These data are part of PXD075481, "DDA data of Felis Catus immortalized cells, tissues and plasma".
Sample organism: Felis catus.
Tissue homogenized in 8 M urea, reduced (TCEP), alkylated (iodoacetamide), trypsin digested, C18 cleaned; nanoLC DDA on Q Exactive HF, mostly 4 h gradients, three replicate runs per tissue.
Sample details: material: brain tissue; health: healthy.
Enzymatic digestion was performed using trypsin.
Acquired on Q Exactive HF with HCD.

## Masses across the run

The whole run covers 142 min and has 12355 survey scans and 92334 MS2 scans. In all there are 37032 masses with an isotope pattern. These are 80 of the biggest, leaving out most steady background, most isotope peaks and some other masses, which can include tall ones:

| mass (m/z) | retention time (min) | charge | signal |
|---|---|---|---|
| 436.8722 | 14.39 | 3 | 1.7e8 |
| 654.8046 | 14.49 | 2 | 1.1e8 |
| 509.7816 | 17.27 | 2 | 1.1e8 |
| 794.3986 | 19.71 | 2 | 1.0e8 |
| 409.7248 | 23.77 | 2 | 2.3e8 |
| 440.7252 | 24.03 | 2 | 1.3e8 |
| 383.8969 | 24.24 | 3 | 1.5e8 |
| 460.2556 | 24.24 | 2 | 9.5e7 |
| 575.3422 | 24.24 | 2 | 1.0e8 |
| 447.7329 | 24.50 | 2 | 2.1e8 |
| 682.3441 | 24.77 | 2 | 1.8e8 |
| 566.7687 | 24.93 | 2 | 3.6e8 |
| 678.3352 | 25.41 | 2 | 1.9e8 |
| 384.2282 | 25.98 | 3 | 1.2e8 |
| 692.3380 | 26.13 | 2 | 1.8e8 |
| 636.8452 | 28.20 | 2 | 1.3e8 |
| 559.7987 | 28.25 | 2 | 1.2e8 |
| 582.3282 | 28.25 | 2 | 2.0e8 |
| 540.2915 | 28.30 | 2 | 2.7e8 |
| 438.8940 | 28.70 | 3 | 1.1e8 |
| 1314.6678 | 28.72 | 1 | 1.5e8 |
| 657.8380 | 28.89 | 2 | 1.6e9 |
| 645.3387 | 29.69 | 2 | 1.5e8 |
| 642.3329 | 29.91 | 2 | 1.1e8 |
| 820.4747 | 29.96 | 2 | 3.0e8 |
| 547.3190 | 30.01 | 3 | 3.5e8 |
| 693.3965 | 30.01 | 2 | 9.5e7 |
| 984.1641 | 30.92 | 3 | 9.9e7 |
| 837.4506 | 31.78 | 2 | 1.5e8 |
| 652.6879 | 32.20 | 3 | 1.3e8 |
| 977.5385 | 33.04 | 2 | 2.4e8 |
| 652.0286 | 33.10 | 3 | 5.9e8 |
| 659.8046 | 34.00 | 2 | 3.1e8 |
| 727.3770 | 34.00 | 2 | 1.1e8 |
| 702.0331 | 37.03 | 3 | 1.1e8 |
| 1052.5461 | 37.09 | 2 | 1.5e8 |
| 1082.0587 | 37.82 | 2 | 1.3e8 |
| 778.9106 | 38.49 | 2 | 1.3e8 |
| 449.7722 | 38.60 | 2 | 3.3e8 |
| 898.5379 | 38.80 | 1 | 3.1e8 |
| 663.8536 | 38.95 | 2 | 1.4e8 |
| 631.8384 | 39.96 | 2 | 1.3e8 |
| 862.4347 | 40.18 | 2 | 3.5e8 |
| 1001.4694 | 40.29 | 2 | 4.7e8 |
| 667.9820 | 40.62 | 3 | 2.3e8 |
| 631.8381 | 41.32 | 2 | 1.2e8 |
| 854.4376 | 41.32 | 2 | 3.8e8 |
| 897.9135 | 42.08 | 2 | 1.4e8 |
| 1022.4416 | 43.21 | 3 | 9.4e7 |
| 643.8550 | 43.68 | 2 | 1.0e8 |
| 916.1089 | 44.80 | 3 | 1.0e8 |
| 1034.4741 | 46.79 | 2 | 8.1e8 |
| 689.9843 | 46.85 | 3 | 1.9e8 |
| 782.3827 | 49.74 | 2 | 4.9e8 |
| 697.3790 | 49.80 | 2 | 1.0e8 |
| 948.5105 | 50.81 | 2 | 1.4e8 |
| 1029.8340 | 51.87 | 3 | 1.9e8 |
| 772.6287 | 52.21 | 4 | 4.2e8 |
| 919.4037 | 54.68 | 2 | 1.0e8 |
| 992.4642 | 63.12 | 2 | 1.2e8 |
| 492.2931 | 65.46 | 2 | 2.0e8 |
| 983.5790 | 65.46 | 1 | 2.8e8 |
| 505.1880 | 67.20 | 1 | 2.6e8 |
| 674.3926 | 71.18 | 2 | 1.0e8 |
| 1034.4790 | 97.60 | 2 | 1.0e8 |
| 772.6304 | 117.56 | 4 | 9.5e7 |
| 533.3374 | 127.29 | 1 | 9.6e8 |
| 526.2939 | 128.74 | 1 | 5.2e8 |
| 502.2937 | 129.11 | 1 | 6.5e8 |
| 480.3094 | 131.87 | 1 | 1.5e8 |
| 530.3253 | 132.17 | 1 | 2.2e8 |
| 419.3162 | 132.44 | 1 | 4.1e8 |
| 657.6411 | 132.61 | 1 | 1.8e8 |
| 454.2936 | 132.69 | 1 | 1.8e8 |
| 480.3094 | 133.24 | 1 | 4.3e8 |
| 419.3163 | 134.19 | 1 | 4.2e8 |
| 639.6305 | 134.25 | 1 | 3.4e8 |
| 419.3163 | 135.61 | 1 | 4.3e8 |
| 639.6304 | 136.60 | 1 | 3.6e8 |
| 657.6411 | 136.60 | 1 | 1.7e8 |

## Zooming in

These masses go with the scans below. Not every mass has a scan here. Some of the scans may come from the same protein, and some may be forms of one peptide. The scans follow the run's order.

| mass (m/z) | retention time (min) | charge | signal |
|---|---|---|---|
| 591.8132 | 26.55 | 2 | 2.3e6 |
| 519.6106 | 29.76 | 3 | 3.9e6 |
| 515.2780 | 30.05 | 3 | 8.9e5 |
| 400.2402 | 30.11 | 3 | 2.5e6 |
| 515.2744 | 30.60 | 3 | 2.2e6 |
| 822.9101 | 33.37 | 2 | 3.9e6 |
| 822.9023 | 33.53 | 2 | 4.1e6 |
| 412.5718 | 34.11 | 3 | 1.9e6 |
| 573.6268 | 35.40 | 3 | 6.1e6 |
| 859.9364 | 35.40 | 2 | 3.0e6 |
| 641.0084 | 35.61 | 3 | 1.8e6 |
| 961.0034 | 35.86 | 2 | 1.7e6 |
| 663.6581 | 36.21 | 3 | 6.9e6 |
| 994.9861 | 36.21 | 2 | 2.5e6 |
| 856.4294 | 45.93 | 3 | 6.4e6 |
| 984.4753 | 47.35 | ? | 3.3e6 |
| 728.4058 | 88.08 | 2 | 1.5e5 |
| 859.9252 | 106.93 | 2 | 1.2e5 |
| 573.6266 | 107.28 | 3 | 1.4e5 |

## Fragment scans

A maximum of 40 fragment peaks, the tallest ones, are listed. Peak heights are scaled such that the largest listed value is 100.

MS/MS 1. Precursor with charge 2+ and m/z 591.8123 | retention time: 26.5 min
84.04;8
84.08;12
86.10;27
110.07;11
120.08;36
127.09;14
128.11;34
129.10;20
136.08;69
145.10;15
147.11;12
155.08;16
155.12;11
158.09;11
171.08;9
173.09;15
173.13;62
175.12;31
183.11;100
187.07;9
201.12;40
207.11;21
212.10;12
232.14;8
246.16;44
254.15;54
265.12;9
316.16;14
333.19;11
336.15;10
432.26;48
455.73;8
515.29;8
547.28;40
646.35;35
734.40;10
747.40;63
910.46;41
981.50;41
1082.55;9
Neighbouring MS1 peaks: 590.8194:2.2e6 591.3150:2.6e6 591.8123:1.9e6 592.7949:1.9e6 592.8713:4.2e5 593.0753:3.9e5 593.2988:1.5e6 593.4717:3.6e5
Best candidate: VTAYTVDVTGR selected as M+1
Match confidence: 90%
Matched peaks: 136.08 Y immonium, 145.10 TA-CO internal, 155.08 TA-H2O internal, 158.09 y1-NH3, 173.09 TA internal, 173.13 a2, 175.12 y1, 183.11 b2-H2O, 201.12 b2, 232.14 y2, 254.15 b3-H2O, 265.12 YT internal, 333.19 y3, 336.15 TAY internal, 432.26 y4, 455.73 y8++, 547.28 y5, 646.35 y6, 747.40 y7, 910.46 y8, 981.50 y9, 1082.55 y10

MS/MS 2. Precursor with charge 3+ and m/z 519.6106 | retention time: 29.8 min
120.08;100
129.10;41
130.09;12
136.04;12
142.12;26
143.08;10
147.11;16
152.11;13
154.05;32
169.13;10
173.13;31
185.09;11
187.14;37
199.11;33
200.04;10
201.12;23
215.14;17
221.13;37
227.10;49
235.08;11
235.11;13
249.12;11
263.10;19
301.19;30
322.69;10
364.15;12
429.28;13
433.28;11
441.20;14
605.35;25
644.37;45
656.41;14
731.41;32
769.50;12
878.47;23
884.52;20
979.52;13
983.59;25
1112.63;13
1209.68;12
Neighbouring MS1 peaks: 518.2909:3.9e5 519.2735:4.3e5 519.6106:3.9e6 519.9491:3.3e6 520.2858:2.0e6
Best candidate: ISM(ox)PEVDLNLKGPK
Match confidence: 99%
Matched peaks: 129.10 y1-H2O, 130.09 y1-NH3, 147.11 y1, 173.13 a2, 201.12 b2, 301.19 y3, 429.28 y4, 441.20 PEVD internal, 605.35 y11++, 656.41 y6, 769.50 y7, 884.52 y8, 983.59 y9, 1112.63 y10, 1209.68 y11

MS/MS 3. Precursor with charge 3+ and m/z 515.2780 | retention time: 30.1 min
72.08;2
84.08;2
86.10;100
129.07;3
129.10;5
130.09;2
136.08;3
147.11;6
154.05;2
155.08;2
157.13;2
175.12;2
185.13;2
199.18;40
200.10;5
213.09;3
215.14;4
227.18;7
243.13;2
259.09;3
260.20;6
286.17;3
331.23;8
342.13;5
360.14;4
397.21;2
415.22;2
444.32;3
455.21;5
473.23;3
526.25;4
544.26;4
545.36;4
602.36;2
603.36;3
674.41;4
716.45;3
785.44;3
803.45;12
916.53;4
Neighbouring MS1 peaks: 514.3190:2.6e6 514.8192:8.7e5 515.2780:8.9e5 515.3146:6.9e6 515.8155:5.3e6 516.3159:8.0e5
Best candidate: ISM(ox)PDVDLDLKGPK
Match confidence: 50%
Alternatives: LIFYM(ox)GAMNNILK [5%]
More than one sequence is compatible with the scan.
Matched peaks, assuming the first: 72.08 V immonium, 84.08 K-NH3 immonium, 86.10 L/I immonium, 129.10 y1-H2O, 130.09 y1-NH3, 147.11 y1
Probable second peptide in the scan: IIEETLALK (2+), giving 227.18 b2, 260.20 y2, 331.23 y3, 444.32 y4, 545.36 y5, 674.41 y6, 803.45 y7, 916.53 y8

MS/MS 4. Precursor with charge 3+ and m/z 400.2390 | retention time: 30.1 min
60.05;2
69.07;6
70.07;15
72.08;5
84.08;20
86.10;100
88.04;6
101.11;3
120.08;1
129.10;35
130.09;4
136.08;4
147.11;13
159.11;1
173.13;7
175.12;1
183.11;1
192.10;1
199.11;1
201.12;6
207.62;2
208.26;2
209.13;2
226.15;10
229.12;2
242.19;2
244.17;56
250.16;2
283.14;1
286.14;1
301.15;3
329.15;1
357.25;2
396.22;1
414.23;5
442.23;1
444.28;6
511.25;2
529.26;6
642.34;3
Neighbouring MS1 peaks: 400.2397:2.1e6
Best candidate: IKGDLDISIPK
Match confidence: 98%
Matched peaks: 60.05 S immonium, 70.07 P immonium, 84.08 K-NH3 immonium, 86.10 L/I immonium, 88.04 D immonium, 101.11 K immonium, 129.10 y1-H2O, 130.09 y1-NH3, 147.11 y1, 173.13 IS-CO internal, 183.11 IS-H2O internal, 199.11 b4-NH3++, 201.12 IS internal, 207.62 b4++, 226.15 y2-H2O, 229.12 DL internal, 242.19 b2, 244.17 y2, 286.14 GDL internal, 301.15 KGD internal, 357.25 y3, 396.22 b4-H2O, 414.23 b4, 444.28 y4, 642.34 b6

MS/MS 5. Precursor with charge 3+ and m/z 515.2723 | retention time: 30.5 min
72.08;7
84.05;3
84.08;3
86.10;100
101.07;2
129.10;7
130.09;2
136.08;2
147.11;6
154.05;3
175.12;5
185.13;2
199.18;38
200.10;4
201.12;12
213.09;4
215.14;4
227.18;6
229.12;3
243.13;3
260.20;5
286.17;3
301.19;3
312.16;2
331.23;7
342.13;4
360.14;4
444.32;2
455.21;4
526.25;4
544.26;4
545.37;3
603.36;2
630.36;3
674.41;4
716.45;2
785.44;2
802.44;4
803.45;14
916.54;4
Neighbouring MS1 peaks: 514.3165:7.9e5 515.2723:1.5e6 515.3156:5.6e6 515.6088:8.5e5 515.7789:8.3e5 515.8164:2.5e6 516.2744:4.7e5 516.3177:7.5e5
Best candidate: ISM(ox)PDVDLDLKGPK
Match confidence: 60%
Matched peaks: 72.08 V immonium, 84.08 K-NH3 immonium, 86.10 L/I immonium, 129.10 y1-H2O, 130.09 y1-NH3, 147.11 y1, 201.12 b2, 213.09 PD internal, 229.12 DL internal, 301.19 y3, 312.16 PDV internal
Probable second peptide in the scan: IIEETLALK (2+), giving 227.18 b2, 260.20 y2, 331.23 y3, 444.32 y4, 545.37 y5, 674.41 y6, 803.45 y7, 916.54 y8

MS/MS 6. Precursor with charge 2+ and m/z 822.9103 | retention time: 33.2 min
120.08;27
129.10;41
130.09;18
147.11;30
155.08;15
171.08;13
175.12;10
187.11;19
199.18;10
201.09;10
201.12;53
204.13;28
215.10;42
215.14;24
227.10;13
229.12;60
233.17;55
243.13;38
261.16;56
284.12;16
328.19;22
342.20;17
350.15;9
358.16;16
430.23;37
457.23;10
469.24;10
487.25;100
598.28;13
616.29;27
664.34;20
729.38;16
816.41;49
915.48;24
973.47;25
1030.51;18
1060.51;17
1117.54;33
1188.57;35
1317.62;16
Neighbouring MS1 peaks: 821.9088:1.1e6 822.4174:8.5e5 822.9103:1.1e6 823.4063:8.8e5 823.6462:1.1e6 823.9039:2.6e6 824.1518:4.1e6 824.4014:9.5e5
Best candidate: VDIEASDVSLEGPEGK
Match confidence: 99%
Matched peaks: 129.10 y1-H2O, 130.09 y1-NH3, 147.11 y1, 155.08 GP internal, 187.11 a2, 201.09 EA internal, 201.12 SL internal, 204.13 y2, 215.10 b2, 215.14 IE-CO internal, 227.10 PE internal, 243.13 IE internal, 284.12 EGP internal, 328.19 b3, 358.16 DIE internal, 430.23 y4, 457.23 b4, 469.24 y5-H2O, 487.25 y5, 598.28 y6-H2O, 616.29 y6, 729.38 y7, 816.41 y8, 915.48 y9, 1030.51 y10, 1117.54 y11, 1188.57 y12, 1317.62 y13
Probable second peptide in the scan: EVLIESPPDYSAAPR (2+), giving 175.12 y1, 229.12 b2, 342.20 b3, 664.34 y6, 973.47 y9, 1060.51 y10

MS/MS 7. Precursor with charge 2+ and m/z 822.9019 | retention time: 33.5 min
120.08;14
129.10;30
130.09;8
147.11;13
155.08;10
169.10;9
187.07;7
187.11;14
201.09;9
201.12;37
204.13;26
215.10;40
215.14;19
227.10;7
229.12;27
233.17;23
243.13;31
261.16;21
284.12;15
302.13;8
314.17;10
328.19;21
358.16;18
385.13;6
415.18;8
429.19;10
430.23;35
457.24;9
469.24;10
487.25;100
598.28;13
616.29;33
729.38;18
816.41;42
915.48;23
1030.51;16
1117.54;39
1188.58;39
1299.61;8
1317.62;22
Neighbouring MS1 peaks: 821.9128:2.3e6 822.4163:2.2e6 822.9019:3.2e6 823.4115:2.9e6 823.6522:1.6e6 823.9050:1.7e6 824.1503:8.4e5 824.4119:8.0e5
The same precursor as scan 6 and at about the same time. Recurring here: scan 6's y6, y7, y8, y9, y10, y11, y12 and y13.
Best candidate: VDIEASDVSLEGPEGK
Match confidence: 99%
Matched peaks: 129.10 y1-H2O, 130.09 y1-NH3, 147.11 y1, 155.08 GP internal, 187.07 EG internal, 187.11 a2, 201.09 EA internal, 201.12 SL internal, 204.13 y2, 215.10 b2, 215.14 IE-CO internal, 227.10 PE internal, 229.12 DI internal, 243.13 IE internal, 284.12 EGP internal, 302.13 SDV internal, 314.17 IEA internal, 328.19 b3, 358.16 DIE internal, 430.23 y4, 469.24 y5-H2O, 487.25 y5, 598.28 y6-H2O, 616.29 y6, 729.38 y7, 816.41 y8, 915.48 y9, 1030.51 y10, 1117.54 y11, 1188.58 y12, 1299.61 y13-H2O, 1317.62 y13

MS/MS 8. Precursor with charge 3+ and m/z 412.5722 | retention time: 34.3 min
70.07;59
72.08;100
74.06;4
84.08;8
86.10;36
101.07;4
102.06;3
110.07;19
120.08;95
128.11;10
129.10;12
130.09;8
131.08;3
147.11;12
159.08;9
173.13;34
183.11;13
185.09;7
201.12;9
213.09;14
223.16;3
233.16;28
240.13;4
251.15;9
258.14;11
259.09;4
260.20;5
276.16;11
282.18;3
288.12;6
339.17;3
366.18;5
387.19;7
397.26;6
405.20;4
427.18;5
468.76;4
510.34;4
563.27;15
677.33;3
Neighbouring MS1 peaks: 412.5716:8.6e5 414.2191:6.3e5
Best candidate: VTVPDVDLHLK
Match confidence: 99%
Matched peaks: 70.07 P immonium, 72.08 V immonium, 74.06 y1++, 84.08 K-NH3 immonium, 86.10 L/I immonium, 110.07 H immonium, 129.10 y1-H2O, 130.09 y1-NH3, 147.11 y1, 173.13 a2, 183.11 b2-H2O, 185.09 PD-CO internal, 201.12 b2, 213.09 PD internal, 223.16 LH-CO internal, 251.15 LH internal, 260.20 y2, 282.18 b3-H2O, 366.18 DLH internal, 397.26 y3, 427.18 PDVD internal, 468.76 y8++, 510.34 y4, 677.33 PDVDLH internal

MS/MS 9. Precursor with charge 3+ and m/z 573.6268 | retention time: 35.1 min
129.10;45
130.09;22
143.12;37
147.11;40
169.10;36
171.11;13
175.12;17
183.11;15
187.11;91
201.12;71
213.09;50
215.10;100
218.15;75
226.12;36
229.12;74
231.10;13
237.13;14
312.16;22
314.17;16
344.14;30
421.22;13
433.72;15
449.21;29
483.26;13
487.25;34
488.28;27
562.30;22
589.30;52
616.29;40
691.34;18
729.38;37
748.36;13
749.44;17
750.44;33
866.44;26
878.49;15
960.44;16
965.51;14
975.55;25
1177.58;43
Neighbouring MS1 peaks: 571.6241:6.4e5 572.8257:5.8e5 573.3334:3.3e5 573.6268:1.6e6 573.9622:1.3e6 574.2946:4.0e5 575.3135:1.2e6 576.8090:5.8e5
Best candidate: VDVEVPDVHIEGPDAK
Match confidence: 99%
Matched peaks: 129.10 y1-H2O, 130.09 y1-NH3, 147.11 y1, 187.11 a2, 201.12 y2-NH3, 213.09 PD internal, 215.10 b2, 218.15 y2, 229.12 VE internal, 237.13 VH internal, 312.16 VPD internal, 314.17 b3, 344.14 DVE internal, 433.72 y8++, 449.21 PDVH internal, 483.26 y9++, 487.25 y5, 562.30 PDVHI internal, 589.30 y11++, 616.29 y6, 691.34 PDVHIE internal, 729.38 y7, 866.44 y8, 965.51 y9, 1177.58 y11

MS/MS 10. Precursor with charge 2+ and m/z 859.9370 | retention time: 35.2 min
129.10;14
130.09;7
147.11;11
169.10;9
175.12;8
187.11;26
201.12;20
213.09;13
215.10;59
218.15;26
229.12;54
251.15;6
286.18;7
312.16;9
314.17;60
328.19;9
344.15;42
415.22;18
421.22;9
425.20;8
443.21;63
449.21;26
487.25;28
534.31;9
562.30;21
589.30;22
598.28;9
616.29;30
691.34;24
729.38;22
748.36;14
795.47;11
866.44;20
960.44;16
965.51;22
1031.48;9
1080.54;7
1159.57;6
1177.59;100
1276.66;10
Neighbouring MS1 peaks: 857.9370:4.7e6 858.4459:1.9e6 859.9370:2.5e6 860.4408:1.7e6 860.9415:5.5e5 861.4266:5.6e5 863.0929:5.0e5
The same neutral mass as scan 9, in a different charge state and at about the same time. Recurring here: scan 9's y2, y5, y6, y7, y8, y9, y11 and y11++.
Best candidate: VDVEVPDVHIEGPDAK
Match confidence: 99%
Matched peaks: 129.10 y1-H2O, 130.09 y1-NH3, 147.11 y1, 187.11 a2, 201.12 y2-NH3, 213.09 PD internal, 215.10 b2, 218.15 y2, 229.12 VE internal, 251.15 HI internal, 286.18 a3, 312.16 VPD internal, 314.17 b3, 328.19 VEV internal, 344.15 DVE internal, 415.22 a4, 425.20 b4-H2O, 443.21 b4, 449.21 PDVH internal, 487.25 y5, 562.30 PDVHI internal, 589.30 y11++, 598.28 y6-H2O, 616.29 y6, 691.34 PDVHIE internal, 729.38 y7, 866.44 y8, 965.51 y9, 1080.54 y10, 1159.57 y11-H2O, 1177.59 y11, 1276.66 y12

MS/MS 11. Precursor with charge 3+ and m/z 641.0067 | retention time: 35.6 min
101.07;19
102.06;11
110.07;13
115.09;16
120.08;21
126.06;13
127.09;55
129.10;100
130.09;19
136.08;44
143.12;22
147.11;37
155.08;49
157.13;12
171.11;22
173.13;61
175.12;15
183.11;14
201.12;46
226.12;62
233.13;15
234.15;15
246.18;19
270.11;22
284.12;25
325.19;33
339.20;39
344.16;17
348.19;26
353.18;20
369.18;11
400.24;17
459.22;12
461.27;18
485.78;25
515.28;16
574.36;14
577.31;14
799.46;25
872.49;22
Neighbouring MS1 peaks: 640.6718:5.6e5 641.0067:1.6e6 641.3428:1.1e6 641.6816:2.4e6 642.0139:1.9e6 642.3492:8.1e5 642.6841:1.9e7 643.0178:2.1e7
Best candidate: GPEVDLKGPGVDIEGPDVK
Match confidence: 90%
Matched peaks: 102.06 E immonium, 127.09 a2, 129.10 y1-H2O, 130.09 y1-NH3, 147.11 y1, 155.08 b2, 246.18 y2, 270.11 GPD internal, 284.12 b3, 369.18 PGVD internal, 515.28 y5
Probable second peptide in the scan: LSGSNPYTTVTPQIINSK (3+), giving 201.12 b2, 234.15 y2, 348.19 y3, 459.22 b5, 461.27 y4, 574.36 y5, 799.46 y7

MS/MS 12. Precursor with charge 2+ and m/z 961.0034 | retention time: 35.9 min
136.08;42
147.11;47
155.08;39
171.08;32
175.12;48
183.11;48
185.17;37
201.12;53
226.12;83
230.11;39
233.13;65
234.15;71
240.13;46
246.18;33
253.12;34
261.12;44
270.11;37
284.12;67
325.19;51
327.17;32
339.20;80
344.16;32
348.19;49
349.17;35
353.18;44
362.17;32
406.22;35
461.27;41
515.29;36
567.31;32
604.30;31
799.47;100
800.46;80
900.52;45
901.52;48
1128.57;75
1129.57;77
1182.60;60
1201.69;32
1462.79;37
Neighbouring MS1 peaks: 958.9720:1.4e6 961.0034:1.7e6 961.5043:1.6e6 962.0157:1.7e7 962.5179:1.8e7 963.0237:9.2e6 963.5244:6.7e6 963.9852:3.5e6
Best candidate: LSGSNPYTTVTPQIINSK selected as M+1
Match confidence: 90%
Matched peaks: 136.08 Y immonium, 147.11 y1, 183.11 b2-H2O, 201.12 b2, 234.15 y2, 240.13 b3-H2O, 327.17 b4-H2O, 339.20 PQI internal, 344.16 PYT-H2O internal, 348.19 y3, 362.17 PYT internal, 461.27 y4, 799.47 y7, 900.52 y8, 901.52 y8 isotope, 1201.69 y11

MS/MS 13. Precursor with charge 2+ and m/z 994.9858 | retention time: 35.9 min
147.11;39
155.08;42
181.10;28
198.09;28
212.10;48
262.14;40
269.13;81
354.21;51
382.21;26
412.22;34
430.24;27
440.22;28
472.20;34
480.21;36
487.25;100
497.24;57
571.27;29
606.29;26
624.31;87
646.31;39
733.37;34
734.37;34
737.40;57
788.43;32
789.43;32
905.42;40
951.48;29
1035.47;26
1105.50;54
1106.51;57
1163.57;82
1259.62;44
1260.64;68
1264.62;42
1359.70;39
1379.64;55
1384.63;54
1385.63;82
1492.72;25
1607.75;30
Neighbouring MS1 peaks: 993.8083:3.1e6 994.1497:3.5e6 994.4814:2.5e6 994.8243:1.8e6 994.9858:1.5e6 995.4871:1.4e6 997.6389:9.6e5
Best candidate: GPNLDIDTPDVDIHGPEGK
Match confidence: 99%
Matched peaks: 147.11 y1, 155.08 b2, 212.10 PN internal, 269.13 b3, 354.21 a4, 382.21 b4, 412.22 y4-H2O, 430.24 y4, 440.22 PNLD internal, 480.21 b5-NH3, 487.25 y5, 497.24 b5, 624.31 y6, 737.40 y7, 951.48 y9, 1163.57 y11, 1264.62 y12, 1379.64 y13, 1492.72 y14, 1607.75 y15

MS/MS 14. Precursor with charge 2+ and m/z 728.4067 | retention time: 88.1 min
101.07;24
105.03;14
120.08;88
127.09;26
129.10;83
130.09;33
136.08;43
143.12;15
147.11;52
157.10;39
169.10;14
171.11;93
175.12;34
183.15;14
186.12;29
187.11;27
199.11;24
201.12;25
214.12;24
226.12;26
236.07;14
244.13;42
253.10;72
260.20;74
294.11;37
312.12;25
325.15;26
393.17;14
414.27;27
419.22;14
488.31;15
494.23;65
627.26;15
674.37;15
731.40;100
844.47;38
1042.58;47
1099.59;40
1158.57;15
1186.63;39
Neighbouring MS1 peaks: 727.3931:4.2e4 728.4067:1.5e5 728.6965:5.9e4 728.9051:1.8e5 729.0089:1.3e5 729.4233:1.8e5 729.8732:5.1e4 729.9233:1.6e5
Best candidate: IGVSGPTLGGELDLK
Match confidence: 99%
Matched peaks: 129.10 y1-H2O, 130.09 y1-NH3, 143.12 a2, 147.11 y1, 171.11 b2, 226.12 GVS-H2O internal, 244.13 GVS internal, 260.20 y2, 488.31 y4, 674.37 y6, 731.40 y7, 844.47 y8, 1042.58 y10, 1099.59 y11, 1186.63 y12

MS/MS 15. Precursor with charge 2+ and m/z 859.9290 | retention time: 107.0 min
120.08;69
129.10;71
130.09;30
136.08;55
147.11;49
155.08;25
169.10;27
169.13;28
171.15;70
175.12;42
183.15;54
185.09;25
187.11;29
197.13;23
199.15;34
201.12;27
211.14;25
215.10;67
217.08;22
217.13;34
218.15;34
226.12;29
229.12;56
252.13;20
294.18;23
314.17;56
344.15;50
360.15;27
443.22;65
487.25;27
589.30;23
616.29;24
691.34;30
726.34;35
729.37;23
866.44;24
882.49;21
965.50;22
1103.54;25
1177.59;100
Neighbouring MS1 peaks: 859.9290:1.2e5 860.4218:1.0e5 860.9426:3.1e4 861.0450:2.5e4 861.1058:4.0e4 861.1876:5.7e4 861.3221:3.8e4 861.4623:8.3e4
The same neutral mass as scan 9, in a different charge state, but 72 min later. Shared peaks include scan 9's y2, y5, y6, y7, y8, y9, y11 and y11++.
Best candidate: VDVEVPDVHIEGPDAK
Match confidence: 99%
Matched peaks: 129.10 y1-H2O, 130.09 y1-NH3, 147.11 y1, 187.11 a2, 201.12 y2-NH3, 215.10 b2, 218.15 y2, 314.17 b3, 344.15 DVE internal, 443.22 b4, 487.25 y5, 589.30 y11++, 616.29 y6, 691.34 PDVHIE internal, 729.37 y7, 866.44 y8, 965.50 y9, 1177.59 y11

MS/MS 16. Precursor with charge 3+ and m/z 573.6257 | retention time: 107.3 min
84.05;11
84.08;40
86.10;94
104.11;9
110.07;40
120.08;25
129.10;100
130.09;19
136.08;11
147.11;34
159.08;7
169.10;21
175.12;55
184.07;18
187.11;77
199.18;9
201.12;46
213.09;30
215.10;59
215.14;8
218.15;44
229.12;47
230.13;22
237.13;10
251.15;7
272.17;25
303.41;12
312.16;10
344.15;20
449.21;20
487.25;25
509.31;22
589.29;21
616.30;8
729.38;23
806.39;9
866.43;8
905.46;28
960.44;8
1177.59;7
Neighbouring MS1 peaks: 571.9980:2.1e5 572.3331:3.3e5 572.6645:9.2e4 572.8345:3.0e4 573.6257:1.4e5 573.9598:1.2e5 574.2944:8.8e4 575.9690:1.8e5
The same precursor as scan 9, but 72 min later. Shared peaks include that scan's y1, y2, y5, y6, y7, y8, y11 and y11++.
Best candidate: VDVEVPDVHIEGPDAK
Match confidence: 99%
Matched peaks: 84.05 E-H2O immonium, 84.08 K-NH3 immonium, 86.10 L/I immonium, 110.07 H immonium, 129.10 y1-H2O, 130.09 y1-NH3, 147.11 y1, 187.11 a2, 201.12 y2-NH3, 213.09 PD internal, 215.10 b2, 218.15 y2, 229.12 VE internal, 237.13 VH internal, 251.15 HI internal, 312.16 VPD internal, 344.15 DVE internal, 449.21 PDVH internal, 487.25 y5, 589.29 y11++, 616.30 y6, 729.38 y7, 866.43 y8, 1177.59 y11

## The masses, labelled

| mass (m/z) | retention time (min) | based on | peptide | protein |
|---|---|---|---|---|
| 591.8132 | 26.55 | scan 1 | VTAYTVDVTGR selected as M+1 | AHNAK |
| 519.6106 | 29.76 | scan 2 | ISM(ox)PEVDLNLKGPK | AHNAK |
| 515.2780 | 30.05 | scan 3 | ISM(ox)PDVDLDLKGPK (uncertain) | AHNAK, if the peptide is right |
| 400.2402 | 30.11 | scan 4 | IKGDLDISIPK | AHNAK |
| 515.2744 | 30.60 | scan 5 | ISM(ox)PDVDLDLKGPK (uncertain) | AHNAK, if the peptide is right |
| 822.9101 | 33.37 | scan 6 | VDIEASDVSLEGPEGK | AHNAK |
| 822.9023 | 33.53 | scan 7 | VDIEASDVSLEGPEGK | AHNAK |
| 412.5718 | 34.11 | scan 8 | VTVPDVDLHLK | AHNAK |
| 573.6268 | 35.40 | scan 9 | VDVEVPDVHIEGPDAK | AHNAK |
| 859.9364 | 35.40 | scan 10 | VDVEVPDVHIEGPDAK | AHNAK |
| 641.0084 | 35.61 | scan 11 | GPEVDLKGPGVDIEGPDVK | AHNAK |
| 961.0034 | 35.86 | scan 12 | LSGSNPYTTVTPQIINSK selected as M+1 | ACTN4 |
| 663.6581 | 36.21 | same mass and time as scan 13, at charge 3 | GPNLDIDTPDVDIHGPEGK | AHNAK |
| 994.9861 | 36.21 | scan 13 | GPNLDIDTPDVDIHGPEGK | AHNAK |
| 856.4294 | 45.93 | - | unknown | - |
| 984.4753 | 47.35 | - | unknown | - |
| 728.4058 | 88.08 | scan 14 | IGVSGPTLGGELDLK | AHNAK |
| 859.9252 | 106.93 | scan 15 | VDVEVPDVHIEGPDAK | AHNAK |
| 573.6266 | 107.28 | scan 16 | VDVEVPDVHIEGPDAK | AHNAK |

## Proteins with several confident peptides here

- Scans 1, 2, 4, 6, 7, 8, 9, 10, 11, 13, 14, 15 and 16: 9 peptides of AHNAK nucleoprotein (AHNAK, A0ABI8ARF9). These scans cover residues 81-91, 4006-4021, 4039-4052, 4134-4149, 4443-4453, 4467-4485, 4790-4808, 4826-4836 and 4840-4854 of its 5784 residues. Scans 3 and 5 may belong here too.